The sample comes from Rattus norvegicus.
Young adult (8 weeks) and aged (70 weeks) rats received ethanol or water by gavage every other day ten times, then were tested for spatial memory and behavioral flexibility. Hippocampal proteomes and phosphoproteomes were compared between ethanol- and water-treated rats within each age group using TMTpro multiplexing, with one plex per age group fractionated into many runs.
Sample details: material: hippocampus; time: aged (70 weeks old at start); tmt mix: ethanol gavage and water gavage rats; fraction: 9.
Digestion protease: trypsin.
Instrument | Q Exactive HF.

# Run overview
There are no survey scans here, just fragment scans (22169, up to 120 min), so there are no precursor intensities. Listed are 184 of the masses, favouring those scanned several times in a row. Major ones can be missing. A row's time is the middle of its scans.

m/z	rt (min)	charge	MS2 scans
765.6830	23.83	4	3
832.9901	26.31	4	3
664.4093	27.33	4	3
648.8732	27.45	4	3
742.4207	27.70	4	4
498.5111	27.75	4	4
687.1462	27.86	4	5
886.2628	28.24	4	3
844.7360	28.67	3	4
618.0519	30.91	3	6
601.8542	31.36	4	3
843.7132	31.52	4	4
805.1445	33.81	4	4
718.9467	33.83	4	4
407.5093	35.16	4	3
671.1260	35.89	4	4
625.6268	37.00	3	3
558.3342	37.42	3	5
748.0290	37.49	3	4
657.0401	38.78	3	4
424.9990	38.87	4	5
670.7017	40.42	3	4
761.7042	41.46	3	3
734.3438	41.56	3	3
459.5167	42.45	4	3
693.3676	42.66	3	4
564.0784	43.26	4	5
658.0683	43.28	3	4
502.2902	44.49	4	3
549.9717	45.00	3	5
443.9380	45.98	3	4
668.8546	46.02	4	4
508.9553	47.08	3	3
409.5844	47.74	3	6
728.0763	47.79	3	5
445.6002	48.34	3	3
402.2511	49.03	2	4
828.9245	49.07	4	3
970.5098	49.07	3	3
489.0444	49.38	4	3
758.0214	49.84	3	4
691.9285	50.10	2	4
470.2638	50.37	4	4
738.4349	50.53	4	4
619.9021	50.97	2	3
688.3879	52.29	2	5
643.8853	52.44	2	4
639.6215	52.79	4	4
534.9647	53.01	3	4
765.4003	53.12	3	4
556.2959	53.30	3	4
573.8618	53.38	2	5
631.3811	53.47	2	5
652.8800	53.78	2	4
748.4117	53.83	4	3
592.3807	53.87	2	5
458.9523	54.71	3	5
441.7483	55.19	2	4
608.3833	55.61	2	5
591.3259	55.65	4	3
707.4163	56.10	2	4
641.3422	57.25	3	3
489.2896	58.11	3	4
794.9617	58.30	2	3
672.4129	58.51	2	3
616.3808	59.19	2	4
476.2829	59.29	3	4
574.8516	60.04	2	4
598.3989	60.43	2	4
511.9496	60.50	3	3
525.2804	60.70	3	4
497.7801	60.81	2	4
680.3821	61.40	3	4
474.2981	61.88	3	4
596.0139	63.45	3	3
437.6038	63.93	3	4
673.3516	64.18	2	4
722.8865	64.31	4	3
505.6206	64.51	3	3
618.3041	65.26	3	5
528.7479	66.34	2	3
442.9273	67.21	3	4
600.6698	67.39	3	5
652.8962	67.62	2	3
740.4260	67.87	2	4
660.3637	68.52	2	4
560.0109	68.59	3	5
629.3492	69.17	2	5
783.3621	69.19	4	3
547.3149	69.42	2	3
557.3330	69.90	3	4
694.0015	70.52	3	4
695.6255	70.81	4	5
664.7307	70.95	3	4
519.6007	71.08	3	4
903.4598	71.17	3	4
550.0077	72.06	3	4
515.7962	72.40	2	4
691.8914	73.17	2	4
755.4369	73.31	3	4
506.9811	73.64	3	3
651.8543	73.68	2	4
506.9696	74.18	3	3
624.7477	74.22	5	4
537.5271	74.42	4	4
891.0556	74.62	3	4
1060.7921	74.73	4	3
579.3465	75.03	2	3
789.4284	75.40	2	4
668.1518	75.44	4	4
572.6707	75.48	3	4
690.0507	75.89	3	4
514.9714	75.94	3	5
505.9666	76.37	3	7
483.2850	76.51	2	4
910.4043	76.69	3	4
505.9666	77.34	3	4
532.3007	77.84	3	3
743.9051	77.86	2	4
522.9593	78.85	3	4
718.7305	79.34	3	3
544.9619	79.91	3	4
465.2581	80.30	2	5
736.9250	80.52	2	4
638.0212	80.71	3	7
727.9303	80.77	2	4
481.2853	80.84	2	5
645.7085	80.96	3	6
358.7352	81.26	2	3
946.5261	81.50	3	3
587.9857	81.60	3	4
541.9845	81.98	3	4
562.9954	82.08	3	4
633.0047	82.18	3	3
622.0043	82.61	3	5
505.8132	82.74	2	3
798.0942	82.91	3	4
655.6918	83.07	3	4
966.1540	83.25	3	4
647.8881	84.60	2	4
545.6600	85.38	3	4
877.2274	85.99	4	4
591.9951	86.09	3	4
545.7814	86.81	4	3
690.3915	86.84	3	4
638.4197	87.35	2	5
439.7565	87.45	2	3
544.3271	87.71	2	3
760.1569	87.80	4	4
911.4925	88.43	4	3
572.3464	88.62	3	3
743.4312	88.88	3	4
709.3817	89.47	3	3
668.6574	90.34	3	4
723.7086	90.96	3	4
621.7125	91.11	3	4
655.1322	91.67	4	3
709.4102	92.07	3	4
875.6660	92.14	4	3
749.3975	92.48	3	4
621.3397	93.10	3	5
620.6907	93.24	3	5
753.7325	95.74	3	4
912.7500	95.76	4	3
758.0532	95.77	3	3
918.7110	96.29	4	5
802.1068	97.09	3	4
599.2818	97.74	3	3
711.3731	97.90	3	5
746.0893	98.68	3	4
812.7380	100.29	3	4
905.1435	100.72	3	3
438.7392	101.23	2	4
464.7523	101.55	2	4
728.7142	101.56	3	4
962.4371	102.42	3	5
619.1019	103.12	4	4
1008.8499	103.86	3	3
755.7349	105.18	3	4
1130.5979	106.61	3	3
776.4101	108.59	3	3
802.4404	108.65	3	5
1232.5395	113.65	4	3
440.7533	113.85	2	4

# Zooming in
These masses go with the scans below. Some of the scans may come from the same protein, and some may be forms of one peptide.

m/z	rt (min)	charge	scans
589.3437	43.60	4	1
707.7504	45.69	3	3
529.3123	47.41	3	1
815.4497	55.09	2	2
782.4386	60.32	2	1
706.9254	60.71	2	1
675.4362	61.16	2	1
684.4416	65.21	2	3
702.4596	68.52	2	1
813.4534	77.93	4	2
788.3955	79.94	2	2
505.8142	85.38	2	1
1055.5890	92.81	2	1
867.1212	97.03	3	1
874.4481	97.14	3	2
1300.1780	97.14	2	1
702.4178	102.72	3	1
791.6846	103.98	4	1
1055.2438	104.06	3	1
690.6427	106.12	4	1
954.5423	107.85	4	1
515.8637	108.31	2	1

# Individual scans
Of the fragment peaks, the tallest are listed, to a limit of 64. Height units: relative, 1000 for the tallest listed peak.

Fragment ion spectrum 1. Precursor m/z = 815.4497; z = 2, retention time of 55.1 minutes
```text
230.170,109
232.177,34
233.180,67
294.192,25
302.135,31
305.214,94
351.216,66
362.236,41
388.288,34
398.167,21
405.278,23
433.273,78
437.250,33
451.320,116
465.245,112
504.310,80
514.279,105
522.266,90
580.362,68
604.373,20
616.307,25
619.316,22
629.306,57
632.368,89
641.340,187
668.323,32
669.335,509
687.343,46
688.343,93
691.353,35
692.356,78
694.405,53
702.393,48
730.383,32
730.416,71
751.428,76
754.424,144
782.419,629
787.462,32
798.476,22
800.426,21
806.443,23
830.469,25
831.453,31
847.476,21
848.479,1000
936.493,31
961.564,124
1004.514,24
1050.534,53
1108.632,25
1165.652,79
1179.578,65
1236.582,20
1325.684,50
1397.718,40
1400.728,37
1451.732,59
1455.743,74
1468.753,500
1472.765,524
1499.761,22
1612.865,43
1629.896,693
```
Candidates, best first:
1. (+304.21)-C(+57.02)GFLPGNEK(+304.21), confident
Protein: Proteasome activator complex subunit 2 (Psme2, Q63798)
Fragment matches: 305.214 whole tag, 398.167 internal-PGNE, 437.250 a1, 451.320 y1, 465.245 b1, 522.266 b2, 580.362 y2, 641.340 a3, 669.335 b3, 694.405 y3, 751.428 y4, 754.424 a4, 782.419 b4, 806.443 prec-H2O(2+), 830.469 y5-H2O, 831.453 y5-NH3, 848.479 y5, 936.493 b6, 961.564 y6, 1050.534 b7, 1108.632 y7, 1165.652 y8, 1179.578 b8, 1629.896 prec

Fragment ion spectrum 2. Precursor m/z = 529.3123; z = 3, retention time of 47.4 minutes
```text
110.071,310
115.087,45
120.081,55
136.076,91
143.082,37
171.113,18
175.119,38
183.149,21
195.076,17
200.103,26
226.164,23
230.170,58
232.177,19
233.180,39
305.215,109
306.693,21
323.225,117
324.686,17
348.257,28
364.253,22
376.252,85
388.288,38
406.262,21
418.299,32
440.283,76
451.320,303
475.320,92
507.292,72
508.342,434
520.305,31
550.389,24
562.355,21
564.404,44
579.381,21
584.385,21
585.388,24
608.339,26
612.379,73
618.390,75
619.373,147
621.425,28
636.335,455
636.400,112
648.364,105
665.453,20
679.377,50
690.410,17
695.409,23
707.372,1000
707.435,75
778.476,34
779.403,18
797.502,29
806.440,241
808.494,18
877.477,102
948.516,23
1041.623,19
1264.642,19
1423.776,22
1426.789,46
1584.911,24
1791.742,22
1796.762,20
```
Candidates, best first:
1. (+304.21)-TNQMAATIK(+304.21), fairly confident
Protein: Protein RUFY3 (Rufy3, Q5FVJ0)
Fragment matches: 226.164 y1(2+), 305.215 whole tag, 406.262 b1, 451.320 y1, 520.305 b2, 564.404 y2, 648.364 b3, 665.453 y3, 779.403 b4

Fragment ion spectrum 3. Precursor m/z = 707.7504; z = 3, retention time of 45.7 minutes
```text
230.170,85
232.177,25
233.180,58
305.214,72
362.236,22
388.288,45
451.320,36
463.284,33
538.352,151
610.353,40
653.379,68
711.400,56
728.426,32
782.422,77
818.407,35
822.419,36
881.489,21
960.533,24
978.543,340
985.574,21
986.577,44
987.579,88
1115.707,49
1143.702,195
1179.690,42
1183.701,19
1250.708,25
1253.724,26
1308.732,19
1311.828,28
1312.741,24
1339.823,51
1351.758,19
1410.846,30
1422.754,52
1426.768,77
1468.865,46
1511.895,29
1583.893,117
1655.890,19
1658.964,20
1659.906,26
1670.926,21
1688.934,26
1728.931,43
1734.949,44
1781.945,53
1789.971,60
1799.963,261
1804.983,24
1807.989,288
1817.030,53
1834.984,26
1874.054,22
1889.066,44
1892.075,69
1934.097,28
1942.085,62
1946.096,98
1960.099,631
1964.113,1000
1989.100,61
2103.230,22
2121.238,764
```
Candidates, best first:
1. (+304.21)-GTFTK(+304.21)PVEDSK(+304.21), confident
Protein: NADH:ubiquinone oxidoreductase subunit V3 (Ndufv3, G3V644)
Fragment matches: 305.214 whole tag, 362.236 b1, 451.320 y1, 463.284 b2, 538.352 y2, 610.353 b3, 653.379 y3, 711.400 b4, 782.422 y4, 881.489 y5, 960.533 y6-H2O, 978.543 y6, 1115.707 a5, 1143.702 b5, 1311.828 a7, 1339.823 b7, 1410.846 y7, 1468.865 b8, 1511.895 y8, 1583.893 b9, 1658.964 y9, 1670.926 b10, 2121.238 prec

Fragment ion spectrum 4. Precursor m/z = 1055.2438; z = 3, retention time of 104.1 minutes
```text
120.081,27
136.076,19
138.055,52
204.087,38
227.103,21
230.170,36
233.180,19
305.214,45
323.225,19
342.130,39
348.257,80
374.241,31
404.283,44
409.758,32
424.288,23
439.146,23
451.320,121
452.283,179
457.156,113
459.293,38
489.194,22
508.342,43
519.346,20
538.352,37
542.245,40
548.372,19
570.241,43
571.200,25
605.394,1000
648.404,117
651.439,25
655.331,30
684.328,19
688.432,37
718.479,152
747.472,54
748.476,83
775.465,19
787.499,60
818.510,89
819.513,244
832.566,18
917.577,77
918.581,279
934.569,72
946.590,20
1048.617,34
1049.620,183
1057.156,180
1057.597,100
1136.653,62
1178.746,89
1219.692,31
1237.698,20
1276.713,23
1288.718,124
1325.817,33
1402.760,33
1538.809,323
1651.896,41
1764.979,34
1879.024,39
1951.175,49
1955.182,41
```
Candidates, best first:
1. (+304.21)-FPVVAVMSTGNELLNPEDDLLPGK(+304.21), fairly confident
Protein: Gephyrin (Gphn, Q03555)
Fragment matches: 120.081 imm. F, 305.214 whole tag, 342.130 internal-PED, 424.288 a1, 451.320 y1, 452.283 b1, 457.156 internal-PEDD, 508.342 y2, 570.241 internal-PEDDL, 605.394 y3, 648.404 b3, 718.479 y4, 747.472 b4, 818.510 b5, 917.577 b6, 946.590 y6, 1048.617 b7

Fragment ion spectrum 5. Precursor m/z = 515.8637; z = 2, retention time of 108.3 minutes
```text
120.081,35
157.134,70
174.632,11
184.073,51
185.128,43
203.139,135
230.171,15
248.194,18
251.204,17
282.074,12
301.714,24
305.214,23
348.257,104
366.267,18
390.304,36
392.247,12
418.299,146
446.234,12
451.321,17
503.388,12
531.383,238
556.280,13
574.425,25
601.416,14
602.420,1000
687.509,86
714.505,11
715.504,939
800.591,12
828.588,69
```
Candidates, best first:
1. (+304.21)-LLALLAL, doubtful
2. (+304.21)-ILAIIAI, doubtful
3. (+304.21)-ILALLAI, doubtful
4. (+304.21)-LLAIIAL, doubtful
Leucine and isoleucine cannot be told apart here.
Protein: Proteasome activator complex subunit 2 (Psme2, Q63798) (or a close relative), if the peptide is right
Fragment matches for the first candidate: 185.128 y2-H2O, 203.139 y2, 305.214 whole tag, 390.304 a1, 418.299 b1, 503.388 a2, 531.383 b2, 574.425 a3, 602.420 b3, 687.509 a4, 715.504 b4, 800.591 a5, 828.588 b5

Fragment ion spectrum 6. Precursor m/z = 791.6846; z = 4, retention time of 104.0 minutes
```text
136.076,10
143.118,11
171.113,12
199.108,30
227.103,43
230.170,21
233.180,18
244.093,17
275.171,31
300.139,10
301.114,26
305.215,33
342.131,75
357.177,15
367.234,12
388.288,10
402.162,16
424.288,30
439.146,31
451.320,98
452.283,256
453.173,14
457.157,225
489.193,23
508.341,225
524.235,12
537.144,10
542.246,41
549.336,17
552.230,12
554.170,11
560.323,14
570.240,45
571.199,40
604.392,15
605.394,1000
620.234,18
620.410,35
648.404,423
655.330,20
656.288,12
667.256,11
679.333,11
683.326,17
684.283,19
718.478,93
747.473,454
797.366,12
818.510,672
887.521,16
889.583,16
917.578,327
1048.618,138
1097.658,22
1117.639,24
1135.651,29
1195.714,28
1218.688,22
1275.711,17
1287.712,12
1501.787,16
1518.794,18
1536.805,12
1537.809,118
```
The same neutral mass as scan 4, at another charge and at about the same time. Recurring here: that scan's b4, b5, b6, b7, y1, y2, y3 and y4.
Candidates, best first:
1. (+304.21)-FPVVAVMSTGNELLNPEDDLLPGK(+304.21), confident
Protein: Gephyrin (Gphn, Q03555)
Fragment matches: 143.118 internal-VA-CO, 171.113 internal-VA, 199.108 internal-PE-CO, 227.103 internal-PE, 244.093 internal-NE, 301.114 internal-GNE, 305.215 whole tag, 342.131 internal-PED, 357.177 internal-NEL, 367.234 internal-PVVA, 402.162 internal-TGNE, 424.288 a1, 451.320 y1, 452.283 b1, 457.157 internal-PEDD, 508.341 y2, 549.336 b2, 570.240 internal-PEDDL, 605.394 y3, 620.410 a3, 648.404 b3, 683.326 internal-PEDDLL, 718.478 y4, 747.473 b4, 818.510 b5, 889.583 a6, 917.578 b6, 1048.618 b7, 1117.639 b8-H2O, 1135.651 b8, 1218.688 b9-H2O, 1275.711 b10-H2O, 1287.712 y9, 1518.794 b12-H2O, 1536.805 b12

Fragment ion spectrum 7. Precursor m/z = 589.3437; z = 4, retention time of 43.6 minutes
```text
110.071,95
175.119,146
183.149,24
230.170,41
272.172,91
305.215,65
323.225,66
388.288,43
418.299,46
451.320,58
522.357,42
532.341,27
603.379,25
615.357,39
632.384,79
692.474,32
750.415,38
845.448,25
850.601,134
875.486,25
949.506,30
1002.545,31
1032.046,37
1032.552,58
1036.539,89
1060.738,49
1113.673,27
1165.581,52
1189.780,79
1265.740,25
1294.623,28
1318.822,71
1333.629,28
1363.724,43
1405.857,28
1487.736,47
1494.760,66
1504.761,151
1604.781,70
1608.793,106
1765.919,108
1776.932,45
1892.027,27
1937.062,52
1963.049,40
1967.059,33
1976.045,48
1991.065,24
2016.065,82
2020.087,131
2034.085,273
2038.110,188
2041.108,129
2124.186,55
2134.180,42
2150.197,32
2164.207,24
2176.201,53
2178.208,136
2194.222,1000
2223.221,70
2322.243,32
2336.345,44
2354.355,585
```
Candidates, best first:
1. (+304.21)-LK(+304.21)PLEESSTETSLRR, confident
Protein: Solute carrier family 7 (Cationic amino acid transporter, y+ system), member 4 (Slc7a4, F7FP86)
Fragment matches: 175.119 y1, 305.215 whole tag, 418.299 b1, 522.357 b4-NH3(2+), 615.357 y5-NH3, 632.384 y5, 845.448 y7-NH3, 850.601 b2, 949.506 y8, 1036.539 y9, 1060.738 b4, 1165.581 y10, 1189.780 b5, 1294.623 y11, 1318.822 b6, 1405.857 b7, 1487.736 y13-NH3, 1504.761 y13, 1937.062 y14, 2354.355 prec

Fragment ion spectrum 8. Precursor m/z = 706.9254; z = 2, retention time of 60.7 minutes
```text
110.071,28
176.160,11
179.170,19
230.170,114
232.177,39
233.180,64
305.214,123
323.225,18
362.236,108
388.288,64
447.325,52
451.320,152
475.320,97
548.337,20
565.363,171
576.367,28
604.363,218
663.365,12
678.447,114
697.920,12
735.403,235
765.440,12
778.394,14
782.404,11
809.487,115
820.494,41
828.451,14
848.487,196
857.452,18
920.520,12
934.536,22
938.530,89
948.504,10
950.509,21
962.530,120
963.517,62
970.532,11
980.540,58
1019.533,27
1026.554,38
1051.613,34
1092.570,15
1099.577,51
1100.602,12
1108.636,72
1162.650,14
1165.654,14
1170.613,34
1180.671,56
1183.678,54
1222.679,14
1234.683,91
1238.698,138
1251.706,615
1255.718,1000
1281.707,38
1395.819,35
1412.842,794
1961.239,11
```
Candidates, best first:
1. (+304.21)-GIEMLNK(+304.21), confident
Protein: Inter-alpha-trypsin inhibitor heavy chain H3 (Itih3, Q63416)
Fragment matches: 305.214 whole tag, 362.236 b1, 447.325 a2, 451.320 y1, 475.320 b2, 548.337 y2-NH3, 565.363 y2, 576.367 a3, 604.363 b3, 678.447 y3, 697.920 prec-H2O(2+), 735.403 b4, 809.487 y4, 820.494 a5, 848.487 b5, 920.520 y5-H2O, 934.536 a6, 938.530 y5, 962.530 b6, 1051.613 y6, 1412.842 prec

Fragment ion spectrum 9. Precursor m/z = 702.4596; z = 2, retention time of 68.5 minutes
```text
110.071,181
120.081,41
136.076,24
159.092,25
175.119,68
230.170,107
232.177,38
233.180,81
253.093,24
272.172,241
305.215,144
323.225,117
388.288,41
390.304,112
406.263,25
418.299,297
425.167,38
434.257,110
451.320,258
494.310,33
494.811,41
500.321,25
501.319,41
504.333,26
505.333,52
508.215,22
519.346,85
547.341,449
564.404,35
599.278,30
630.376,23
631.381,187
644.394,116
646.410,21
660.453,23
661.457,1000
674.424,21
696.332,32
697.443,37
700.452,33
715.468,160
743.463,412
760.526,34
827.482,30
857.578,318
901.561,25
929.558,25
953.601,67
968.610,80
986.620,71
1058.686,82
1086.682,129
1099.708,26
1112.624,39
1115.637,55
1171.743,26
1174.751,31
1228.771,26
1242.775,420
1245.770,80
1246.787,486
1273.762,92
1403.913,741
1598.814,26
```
Candidates, best first:
1. (+304.21)-LEPVPLK(+304.21), confident
Protein: Protein flightless-1 homolog (Flii, Q5RKI5)
Fragment matches: 305.215 whole tag, 390.304 a1, 418.299 b1, 451.320 y1, 519.346 a2, 547.341 b2, 564.404 y2, 644.394 b3, 661.457 y3, 715.468 a4, 743.463 b4, 760.526 y4, 857.578 y5, 953.601 b6, 968.610 y6-H2O, 986.620 y6, 1403.913 prec

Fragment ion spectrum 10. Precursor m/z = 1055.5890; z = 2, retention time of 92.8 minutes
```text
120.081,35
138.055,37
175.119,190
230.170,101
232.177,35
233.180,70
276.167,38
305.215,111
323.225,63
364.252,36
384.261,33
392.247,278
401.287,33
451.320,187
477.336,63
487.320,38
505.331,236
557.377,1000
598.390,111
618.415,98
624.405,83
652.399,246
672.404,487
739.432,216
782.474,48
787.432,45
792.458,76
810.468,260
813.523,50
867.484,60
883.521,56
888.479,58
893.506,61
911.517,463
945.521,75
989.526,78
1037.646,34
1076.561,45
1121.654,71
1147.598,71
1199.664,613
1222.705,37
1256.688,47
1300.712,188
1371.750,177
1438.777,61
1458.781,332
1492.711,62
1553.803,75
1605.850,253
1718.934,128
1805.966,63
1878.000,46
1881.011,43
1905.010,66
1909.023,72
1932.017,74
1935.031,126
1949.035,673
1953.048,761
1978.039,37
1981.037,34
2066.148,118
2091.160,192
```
Candidates, best first:
1. (+304.21)-SLFSATPLTTDDGVLLR, confident
Protein: Dual E2 ubiquitin-conjugating enzyme/E3 ubiquitin-protein ligase BIRC6 (Birc6, A0A0G2JZ53)
Fragment matches: 120.081 imm. F, 175.119 y1, 305.215 whole tag, 364.252 a1, 384.261 y3-NH3, 392.247 b1, 401.287 y3, 477.336 a2, 487.320 b2-H2O, 505.331 b2, 557.377 y5, 624.405 a3, 652.399 b3, 672.404 y6, 739.432 b4, 782.474 a5, 787.432 y7, 792.458 b5-H2O, 810.468 b5, 883.521 a6, 888.479 y8, 893.506 b6-H2O, 911.517 b6, 989.526 y9, 1121.654 b8, 1199.664 y11, 1222.705 b9, 1300.712 y12, 1371.750 y13, 1438.777 b11, 1458.781 y14, 1553.803 b12, 1605.850 y15, 1718.934 y16

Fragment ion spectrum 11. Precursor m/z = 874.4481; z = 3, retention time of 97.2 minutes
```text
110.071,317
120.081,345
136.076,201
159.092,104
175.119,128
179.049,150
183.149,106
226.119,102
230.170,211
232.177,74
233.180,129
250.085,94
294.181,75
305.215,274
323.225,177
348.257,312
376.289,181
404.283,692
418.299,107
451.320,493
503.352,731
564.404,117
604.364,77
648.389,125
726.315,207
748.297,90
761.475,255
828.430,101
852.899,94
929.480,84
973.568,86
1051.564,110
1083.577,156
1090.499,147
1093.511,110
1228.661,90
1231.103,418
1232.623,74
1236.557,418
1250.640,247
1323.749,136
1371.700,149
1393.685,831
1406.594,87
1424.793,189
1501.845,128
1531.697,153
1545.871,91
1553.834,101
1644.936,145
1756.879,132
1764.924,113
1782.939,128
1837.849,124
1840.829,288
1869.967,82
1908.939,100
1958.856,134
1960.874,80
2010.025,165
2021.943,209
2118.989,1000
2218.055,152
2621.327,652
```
Candidates, best first:
1. (+304.21)-VVPPSPMTDPTMLTDMMK(+304.21) + a sodium ion in place of a proton (+21.982 Da) (site open), fairly confident
Protein: ER membrane protein complex subunit 3 (Emc3, Q5U2V8)
Fragment matches: 294.181 internal-VPP, 305.215 whole tag, 376.289 a1, 404.283 b1, 451.320 y1, 503.352 b2, 828.430 y4, 929.480 y5, 1232.623 b9-H2O, 1250.640 b9, 1371.700 y9, 1837.849 y13, 1908.939 b15, 2021.943 y15, 2118.989 y16, 2218.055 y17, 2621.327 prec

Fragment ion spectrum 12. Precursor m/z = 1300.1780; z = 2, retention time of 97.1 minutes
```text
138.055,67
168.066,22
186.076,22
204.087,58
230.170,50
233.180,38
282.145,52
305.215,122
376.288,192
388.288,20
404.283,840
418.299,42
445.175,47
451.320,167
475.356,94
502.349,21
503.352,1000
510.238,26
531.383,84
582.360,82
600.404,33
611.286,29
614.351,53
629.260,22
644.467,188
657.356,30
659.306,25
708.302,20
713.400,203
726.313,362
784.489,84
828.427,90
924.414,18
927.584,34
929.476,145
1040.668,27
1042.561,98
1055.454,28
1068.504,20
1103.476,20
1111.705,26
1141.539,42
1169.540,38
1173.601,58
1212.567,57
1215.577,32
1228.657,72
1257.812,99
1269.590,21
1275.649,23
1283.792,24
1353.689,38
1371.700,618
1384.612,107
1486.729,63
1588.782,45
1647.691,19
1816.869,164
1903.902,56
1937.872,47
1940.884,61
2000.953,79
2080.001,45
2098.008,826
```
Compared with scan 11, the neutral mass is about 21.98 Da lighter. Recurring here: scan 11's b1, b2, y1, y4, y5 and y9. Moved by the same mass: scan 11's b9 to 1228.657.
Candidates, best first:
1. (+304.21)-VVPPSPMTDPTMLTDMMK(+304.21), confident
Protein: ER membrane protein complex subunit 3 (Emc3, Q5U2V8)
Fragment matches: 282.145 internal-PPS, 305.215 whole tag, 376.288 a1, 404.283 b1, 445.175 internal-PMTD, 451.320 y1, 475.356 a2, 503.352 b2, 510.238 internal-PPSPM, 582.360 y2, 600.404 b3, 611.286 internal-PPSPMT, 629.260 internal-PSPMTD, 659.306 internal-PTMLTD, 713.400 y3, 784.489 b5, 828.427 y4, 929.476 y5, 1042.561 y6, 1173.601 y7, 1228.657 b9, 1353.689 y9-H2O, 1371.700 y9, 1486.729 y10

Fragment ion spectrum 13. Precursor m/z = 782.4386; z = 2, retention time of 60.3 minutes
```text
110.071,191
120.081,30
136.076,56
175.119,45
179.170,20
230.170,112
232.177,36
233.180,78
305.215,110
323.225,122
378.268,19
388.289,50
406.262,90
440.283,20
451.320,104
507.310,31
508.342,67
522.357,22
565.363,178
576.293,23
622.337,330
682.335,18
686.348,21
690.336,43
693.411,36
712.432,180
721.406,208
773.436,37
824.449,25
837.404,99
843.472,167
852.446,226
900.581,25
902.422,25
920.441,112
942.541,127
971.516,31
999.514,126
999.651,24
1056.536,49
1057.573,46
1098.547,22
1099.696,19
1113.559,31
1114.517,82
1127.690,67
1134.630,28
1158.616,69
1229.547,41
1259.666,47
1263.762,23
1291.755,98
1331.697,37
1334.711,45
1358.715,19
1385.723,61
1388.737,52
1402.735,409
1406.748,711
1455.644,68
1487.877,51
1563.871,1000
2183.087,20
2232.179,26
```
Candidates, best first:
1. (+304.21)-TTDVMFGGK(+304.21), confident
Protein: S-adenosylhomocysteine hydrolase-like protein 1 (Ahcyl1, B5DFN2)
Fragment matches: 120.081 imm. F, 305.215 whole tag, 378.268 a1, 406.262 b1, 451.320 y1, 507.310 b2, 508.342 y2, 565.363 y3, 622.337 b3, 693.411 a4, 712.432 y4, 721.406 b4, 773.436 prec-H2O(2+), 824.449 a5, 843.472 y5, 852.446 b5, 942.541 y6, 971.516 a6, 999.514 b6, 1056.536 b7, 1057.573 y7, 1113.559 b8, 1158.616 y8, 1563.871 prec

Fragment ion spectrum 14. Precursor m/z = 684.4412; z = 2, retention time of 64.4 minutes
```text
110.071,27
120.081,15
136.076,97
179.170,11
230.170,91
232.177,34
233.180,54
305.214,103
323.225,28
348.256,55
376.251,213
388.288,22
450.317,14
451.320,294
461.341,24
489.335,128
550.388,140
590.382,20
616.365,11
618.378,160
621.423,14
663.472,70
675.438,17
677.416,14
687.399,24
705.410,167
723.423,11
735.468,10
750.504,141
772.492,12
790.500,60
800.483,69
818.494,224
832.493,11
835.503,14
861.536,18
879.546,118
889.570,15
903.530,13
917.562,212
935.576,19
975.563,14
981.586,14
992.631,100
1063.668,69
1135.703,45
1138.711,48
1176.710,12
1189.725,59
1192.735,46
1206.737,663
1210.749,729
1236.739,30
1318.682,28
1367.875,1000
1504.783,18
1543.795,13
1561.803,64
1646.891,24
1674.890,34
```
Candidates, best first:
1. (+304.21)-AIESLVK(+304.21), confident
Protein: Mothers against decapentaplegic homolog 4 (Smad4, O70437)
Fragment matches: 305.214 whole tag, 348.256 a1, 376.251 b1, 451.320 y1, 461.341 a2, 489.335 b2, 550.388 y2, 590.382 a3, 618.378 b3, 663.472 y3, 675.438 prec-H2O(2+), 677.416 a4, 687.399 b4-H2O, 705.410 b4, 750.504 y4, 790.500 a5, 800.483 b5-H2O, 818.494 b5, 861.536 y5-H2O, 879.546 y5, 889.570 a6, 917.562 b6, 992.631 y6, 1367.875 prec

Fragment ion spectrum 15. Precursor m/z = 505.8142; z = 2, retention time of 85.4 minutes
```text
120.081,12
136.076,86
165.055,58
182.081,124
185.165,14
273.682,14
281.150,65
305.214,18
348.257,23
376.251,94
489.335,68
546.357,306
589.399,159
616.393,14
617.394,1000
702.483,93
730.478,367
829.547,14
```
Candidates, best first:
1. (+304.21)-ALGAIVY, confident
Protein: S-adenosylhomocysteine hydrolase-like protein 1 (Ahcyl1, B5DFN2)
Fragment matches: 136.076 imm. Y, 182.081 y1, 281.150 y2, 305.214 whole tag, 348.257 a1, 376.251 b1, 489.335 b2, 546.357 b3, 589.399 a4, 617.394 b4, 702.483 a5, 730.478 b5, 829.547 b6

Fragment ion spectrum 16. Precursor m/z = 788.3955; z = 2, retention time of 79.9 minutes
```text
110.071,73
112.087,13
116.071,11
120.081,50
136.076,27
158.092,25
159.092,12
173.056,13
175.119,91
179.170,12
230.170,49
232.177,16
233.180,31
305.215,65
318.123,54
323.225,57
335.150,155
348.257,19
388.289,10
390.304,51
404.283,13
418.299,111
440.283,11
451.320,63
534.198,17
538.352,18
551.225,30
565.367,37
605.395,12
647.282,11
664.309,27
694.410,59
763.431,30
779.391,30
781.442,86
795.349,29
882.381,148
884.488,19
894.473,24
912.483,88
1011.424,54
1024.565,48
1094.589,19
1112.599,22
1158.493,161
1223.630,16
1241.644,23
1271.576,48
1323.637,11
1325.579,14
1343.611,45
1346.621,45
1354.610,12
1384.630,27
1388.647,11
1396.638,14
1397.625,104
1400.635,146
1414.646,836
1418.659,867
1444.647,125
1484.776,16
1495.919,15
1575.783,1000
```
Candidates, best first:
1. (+304.21)-LFESMLSEC(+57.02)R, confident
Protein: Signal recognition particle subunit SRP68 (Srp68, A0A8I6G2B2)
Fragment matches: 112.087 imm. R-NH3, 120.081 imm. F, 158.092 y1-NH3, 175.119 y1, 305.215 whole tag, 318.123 y2-NH3, 335.150 y2, 390.304 a1, 418.299 b1, 534.198 y4-NH3, 551.225 y4, 565.367 b2, 647.282 y5-NH3, 664.309 y5, 694.410 b3, 763.431 b4-H2O, 779.391 prec-H2O(2+), 781.442 b4, 795.349 y6, 882.381 y7, 884.488 a5, 894.473 b5-H2O, 912.483 b5, 1011.424 y8, 1094.589 b7-H2O, 1112.599 b7, 1158.493 y9, 1223.630 b8-H2O, 1241.644 b8, 1575.783 prec

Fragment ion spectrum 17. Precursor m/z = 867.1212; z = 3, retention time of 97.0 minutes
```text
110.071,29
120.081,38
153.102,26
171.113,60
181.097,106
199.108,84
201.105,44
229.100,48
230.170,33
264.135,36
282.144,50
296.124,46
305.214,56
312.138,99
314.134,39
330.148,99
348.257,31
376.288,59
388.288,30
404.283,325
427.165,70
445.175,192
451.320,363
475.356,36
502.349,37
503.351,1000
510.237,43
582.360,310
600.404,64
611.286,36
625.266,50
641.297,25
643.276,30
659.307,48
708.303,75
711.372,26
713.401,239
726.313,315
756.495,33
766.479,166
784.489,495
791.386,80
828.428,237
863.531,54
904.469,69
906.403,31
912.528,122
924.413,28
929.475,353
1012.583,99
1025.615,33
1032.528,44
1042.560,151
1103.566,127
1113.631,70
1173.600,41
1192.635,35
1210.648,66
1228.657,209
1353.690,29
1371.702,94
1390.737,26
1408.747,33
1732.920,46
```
The same neutral mass as scan 12, in a different charge state and at about the same time. Shared peaks include that scan's y1, y2, y3, y4, y5, y6, y7 and y9.
Candidates, best first:
1. (+304.21)-VVPPSPMTDPTMLTDMMK(+304.21), confident
Protein: ER membrane protein complex subunit 3 (Emc3, Q5U2V8)
Fragment matches: 171.113 internal-PT-CO, 181.097 internal-PT-H2O, 199.108 internal-PT, 201.105 internal-PM-CO, 229.100 internal-PM, 264.135 internal-PPS-H2O, 282.144 internal-PPS, 296.124 internal-TDP-H2O, 305.214 whole tag, 312.138 internal-PMT-H2O, 314.134 internal-TDP, 330.148 internal-PMT, 376.288 a1, 404.283 b1, 445.175 internal-PMTD, 451.320 y1, 475.356 a2, 503.351 b2, 510.237 internal-PPSPM, 582.360 y2, 600.404 b3, 611.286 internal-PPSPMT, 643.276 internal-PMTDPT, 659.307 internal-PTMLTD, 713.401 y3, 756.495 a5, 766.479 b5-H2O, 784.489 b5, 828.428 y4, 863.531 b6-H2O, 929.475 y5, 1012.583 b7, 1042.560 y6, 1113.631 b8, 1173.600 y7, 1210.648 b9-H2O, 1228.657 b9, 1353.690 y9-H2O, 1371.702 y9, 1408.747 b11-H2O

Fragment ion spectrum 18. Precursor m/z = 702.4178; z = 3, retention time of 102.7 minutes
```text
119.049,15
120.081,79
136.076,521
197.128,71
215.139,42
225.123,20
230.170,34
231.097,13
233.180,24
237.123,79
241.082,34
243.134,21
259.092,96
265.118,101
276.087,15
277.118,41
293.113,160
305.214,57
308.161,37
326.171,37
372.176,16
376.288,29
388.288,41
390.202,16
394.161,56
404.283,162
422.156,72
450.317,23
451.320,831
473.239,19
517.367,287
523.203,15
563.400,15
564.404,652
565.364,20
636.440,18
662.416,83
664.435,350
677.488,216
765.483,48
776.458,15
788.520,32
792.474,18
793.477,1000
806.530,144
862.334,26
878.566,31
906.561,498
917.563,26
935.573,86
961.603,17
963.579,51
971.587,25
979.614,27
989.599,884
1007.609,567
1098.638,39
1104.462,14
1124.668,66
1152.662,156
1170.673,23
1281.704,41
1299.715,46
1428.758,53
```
Candidates, best first:
1. (+304.21)-VIFELTYEELLK(+304.21), confident
Protein: Inter-alpha-trypsin inhibitor heavy chain H3 (Itih3, Q63416)
Fragment matches: 120.081 imm. F, 136.076 imm. Y, 197.128 internal-LT-H2O, 215.139 internal-LT, 225.123 internal-EL-H2O, 231.097 internal-EE-CO, 237.123 internal-TY-CO, 241.082 internal-EE-H2O, 243.134 internal-EL, 259.092 internal-EE, 265.118 internal-TY, 277.118 internal-FE, 293.113 internal-YE, 305.214 whole tag, 372.176 internal-EEL, 376.288 a1, 390.202 internal-IFE, 394.161 internal-TYE, 404.283 b1, 422.156 internal-YEE, 451.320 y1, 517.367 b2, 523.203 internal-TYEE, 564.404 y2, 636.440 a3, 664.435 b3, 677.488 y3, 765.483 a4, 788.520 y4-H2O, 793.477 b4, 806.530 y4, 878.566 a5, 906.561 b5, 917.563 y5-H2O, 935.573 y5, 979.614 a6, 989.599 b6-H2O, 1007.609 b6, 1098.638 y6, 1152.662 b7-H2O, 1170.673 b7, 1281.704 b8-H2O, 1299.715 b8, 1428.758 b9

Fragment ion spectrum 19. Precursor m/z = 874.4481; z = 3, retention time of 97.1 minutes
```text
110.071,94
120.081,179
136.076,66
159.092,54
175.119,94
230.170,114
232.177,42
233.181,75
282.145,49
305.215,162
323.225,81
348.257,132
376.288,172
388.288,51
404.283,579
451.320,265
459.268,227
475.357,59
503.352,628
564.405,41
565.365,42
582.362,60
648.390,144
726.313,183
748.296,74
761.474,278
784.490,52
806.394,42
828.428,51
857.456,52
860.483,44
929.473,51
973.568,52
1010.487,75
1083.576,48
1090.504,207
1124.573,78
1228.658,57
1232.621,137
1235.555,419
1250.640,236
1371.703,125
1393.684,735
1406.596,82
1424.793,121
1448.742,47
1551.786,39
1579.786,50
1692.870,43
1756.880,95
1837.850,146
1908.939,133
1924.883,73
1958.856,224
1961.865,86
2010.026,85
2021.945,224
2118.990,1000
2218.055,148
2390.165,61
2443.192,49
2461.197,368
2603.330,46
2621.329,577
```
Same precursor as scan 11 and at about the same time. Recurring here: that scan's y1, y4, y5, y9, y13, y15, y16 and y17.
Candidates, best first:
1. (+304.21)-VVPPSPMTDPTMLTDMMK(+304.21) with a sodium ion in place of a proton (+21.982 Da) (unlocalised), fairly confident
Protein: ER membrane protein complex subunit 3 (Emc3, Q5U2V8)
Fragment matches: 282.145 internal-PPS, 305.215 whole tag, 376.288 a1, 404.283 b1, 451.320 y1, 475.357 a2, 503.352 b2, 582.362 y2, 784.490 b5, 828.428 y4, 929.473 y5, 1232.621 b9-H2O, 1250.640 b9, 1371.703 y9, 1448.742 b11, 1551.786 a12, 1579.786 b12, 1692.870 b13, 1837.850 y13, 1908.939 b15, 1924.883 y14, 2021.945 y15, 2118.990 y16, 2218.055 y17, 2621.329 prec

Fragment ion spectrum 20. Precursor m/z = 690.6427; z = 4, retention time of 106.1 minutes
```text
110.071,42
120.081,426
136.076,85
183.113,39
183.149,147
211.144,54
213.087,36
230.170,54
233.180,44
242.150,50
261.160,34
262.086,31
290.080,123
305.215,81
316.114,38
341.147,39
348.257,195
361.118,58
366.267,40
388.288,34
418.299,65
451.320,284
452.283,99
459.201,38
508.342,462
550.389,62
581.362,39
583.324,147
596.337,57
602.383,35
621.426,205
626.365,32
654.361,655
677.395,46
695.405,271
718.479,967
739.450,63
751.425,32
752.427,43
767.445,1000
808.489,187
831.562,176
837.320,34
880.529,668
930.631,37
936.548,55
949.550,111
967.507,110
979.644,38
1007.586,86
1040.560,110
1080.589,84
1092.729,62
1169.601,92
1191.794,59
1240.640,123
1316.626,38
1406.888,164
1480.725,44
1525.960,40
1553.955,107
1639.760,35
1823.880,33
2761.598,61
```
Candidates, best first:
1. (+304.21)-FMALIC(+57.02)EASGGGAFLVLPLGK(+304.21), confident
Protein: Coronin-1A (Coro1a, Q91ZN1)
Fragment matches: 120.081 imm. F, 183.149 internal-LP-CO, 211.144 internal-LP, 261.160 internal-FL, 262.086 internal-C(+57.02)E-CO, 290.080 internal-C(+57.02)E, 305.215 whole tag, 361.118 internal-C(+57.02)EA, 451.320 y1, 452.283 b1, 508.342 y2, 583.324 b2, 621.426 y3, 626.365 a3, 654.361 b3, 718.479 y4, 739.450 a4, 767.445 b4, 831.562 y5, 880.529 b5, 930.631 y6, 1040.560 b6, 1169.601 b7, 1240.640 b8, 1480.725 b12-H2O

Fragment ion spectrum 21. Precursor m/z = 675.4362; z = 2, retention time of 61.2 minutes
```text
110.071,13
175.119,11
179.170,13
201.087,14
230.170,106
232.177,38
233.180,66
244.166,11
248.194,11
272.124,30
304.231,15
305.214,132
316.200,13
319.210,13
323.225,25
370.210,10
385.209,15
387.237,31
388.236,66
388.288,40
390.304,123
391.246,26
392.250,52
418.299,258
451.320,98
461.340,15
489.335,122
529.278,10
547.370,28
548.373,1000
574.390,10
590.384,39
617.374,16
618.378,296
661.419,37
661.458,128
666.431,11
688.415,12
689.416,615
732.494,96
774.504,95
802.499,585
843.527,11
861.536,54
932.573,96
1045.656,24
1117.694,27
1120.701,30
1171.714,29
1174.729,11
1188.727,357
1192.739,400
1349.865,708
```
Candidates, best first:
1. (+304.21)-LAEALPK(+304.21), confident
Protein: Transcription factor BTF3 (Btf3, A6I541)
Fragment matches: 201.087 internal-AE, 272.124 internal-AEA, 305.214 whole tag, 385.209 internal-AEAL, 390.304 a1, 418.299 b1, 451.320 y1, 461.340 a2, 489.335 b2, 548.373 y2, 590.384 a3, 618.378 b3, 661.419 a4, 661.458 y3, 666.431 prec-H2O(2+), 689.416 b4, 732.494 y4, 774.504 a5, 802.499 b5, 843.527 y5-H2O, 861.536 y5, 932.573 y6, 1349.865 prec

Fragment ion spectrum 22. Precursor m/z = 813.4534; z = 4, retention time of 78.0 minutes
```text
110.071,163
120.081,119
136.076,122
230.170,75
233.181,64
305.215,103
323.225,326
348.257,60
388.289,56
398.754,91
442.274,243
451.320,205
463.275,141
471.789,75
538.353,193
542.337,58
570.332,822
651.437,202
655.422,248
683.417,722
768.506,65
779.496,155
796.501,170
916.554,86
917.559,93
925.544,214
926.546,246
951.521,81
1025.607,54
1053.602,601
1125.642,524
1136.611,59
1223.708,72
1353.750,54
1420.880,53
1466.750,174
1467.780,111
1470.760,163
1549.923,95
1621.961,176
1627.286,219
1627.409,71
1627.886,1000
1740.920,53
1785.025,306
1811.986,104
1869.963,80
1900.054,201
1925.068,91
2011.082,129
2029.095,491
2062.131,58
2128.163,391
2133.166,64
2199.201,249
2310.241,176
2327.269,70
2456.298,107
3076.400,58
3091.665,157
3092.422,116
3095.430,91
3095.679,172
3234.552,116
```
Candidates, best first: unassigned

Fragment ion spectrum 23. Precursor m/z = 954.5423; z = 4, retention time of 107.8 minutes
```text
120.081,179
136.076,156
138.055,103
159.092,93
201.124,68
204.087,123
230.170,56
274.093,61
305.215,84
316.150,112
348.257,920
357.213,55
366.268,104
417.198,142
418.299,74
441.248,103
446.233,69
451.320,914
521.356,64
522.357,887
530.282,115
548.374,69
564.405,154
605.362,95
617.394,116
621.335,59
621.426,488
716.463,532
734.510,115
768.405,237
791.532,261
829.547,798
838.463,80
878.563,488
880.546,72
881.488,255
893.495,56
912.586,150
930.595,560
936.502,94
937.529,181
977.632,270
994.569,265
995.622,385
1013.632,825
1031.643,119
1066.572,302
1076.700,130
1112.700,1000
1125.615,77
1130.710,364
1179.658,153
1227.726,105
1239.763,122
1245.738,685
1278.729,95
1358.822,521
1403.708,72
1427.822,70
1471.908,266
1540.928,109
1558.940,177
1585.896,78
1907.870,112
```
Candidates, best first: unidentified

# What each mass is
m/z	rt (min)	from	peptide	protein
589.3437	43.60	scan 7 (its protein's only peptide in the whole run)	(+304.21)-LK(+304.21)PLEESSTETSLRR	Slc7a4 (rests on one peptide)
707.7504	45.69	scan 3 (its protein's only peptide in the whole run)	(+304.21)-GTFTK(+304.21)PVEDSK(+304.21)	Ndufv3 (rests on one peptide)
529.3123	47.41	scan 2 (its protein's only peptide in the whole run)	(+304.21)-TNQMAATIK(+304.21)	Rufy3 (rests on one peptide)
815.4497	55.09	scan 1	(+304.21)-C(+57.02)GFLPGNEK(+304.21)	Psme2
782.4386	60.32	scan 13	(+304.21)-TTDVMFGGK(+304.21)	Ahcyl1
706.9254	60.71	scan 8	(+304.21)-GIEMLNK(+304.21)	Itih3
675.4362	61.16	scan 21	(+304.21)-LAEALPK(+304.21)	Btf3
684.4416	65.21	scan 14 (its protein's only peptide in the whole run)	(+304.21)-AIESLVK(+304.21)	Smad4 (rests on one peptide)
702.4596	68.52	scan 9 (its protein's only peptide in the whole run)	(+304.21)-LEPVPLK(+304.21)	Flii (rests on one peptide)
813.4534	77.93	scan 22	unknown	-
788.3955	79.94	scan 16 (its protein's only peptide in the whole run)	(+304.21)-LFESMLSEC(+57.02)R	Srp68 (rests on one peptide)
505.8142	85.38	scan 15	(+304.21)-ALGAIVY	Ahcyl1
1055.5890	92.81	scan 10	(+304.21)-SLFSATPLTTDDGVLLR	Birc6
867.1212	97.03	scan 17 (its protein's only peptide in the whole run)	(+304.21)-VVPPSPMTDPTMLTDMMK(+304.21)	Emc3 (rests on one peptide)
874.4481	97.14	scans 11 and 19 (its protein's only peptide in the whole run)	(+304.21)-VVPPSPMTDPTMLTDMMK(+304.21) + a sodium ion in place of a proton (+21.982 Da) (site open)	Emc3 (rests on one peptide)
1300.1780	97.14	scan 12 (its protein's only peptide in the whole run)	(+304.21)-VVPPSPMTDPTMLTDMMK(+304.21)	Emc3 (rests on one peptide)
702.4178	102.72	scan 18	(+304.21)-VIFELTYEELLK(+304.21)	Itih3
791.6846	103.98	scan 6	(+304.21)-FPVVAVMSTGNELLNPEDDLLPGK(+304.21)	Gphn
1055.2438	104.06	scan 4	(+304.21)-FPVVAVMSTGNELLNPEDDLLPGK(+304.21)	Gphn
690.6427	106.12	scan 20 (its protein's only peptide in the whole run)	(+304.21)-FMALIC(+57.02)EASGGGAFLVLPLGK(+304.21)	Coro1a (rests on one peptide)
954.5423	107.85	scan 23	unknown	-
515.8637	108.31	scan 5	(+304.21)-LLALLAL (only a guess)	Psme2 (or a close relative), if the peptide is right

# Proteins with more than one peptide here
- Scans 8 and 18: 2 peptides of Inter-alpha-trypsin inhibitor heavy chain H3 (Itih3, Q63416). These scans cover residues 150-161 and 369-375 of its 887 residues.
- Scans 13 and 15: 2 peptides of S-adenosylhomocysteine hydrolase-like protein 1 (Ahcyl1, B5DFN2). These scans cover residues 257-265 and 285-291 of its 483 residues.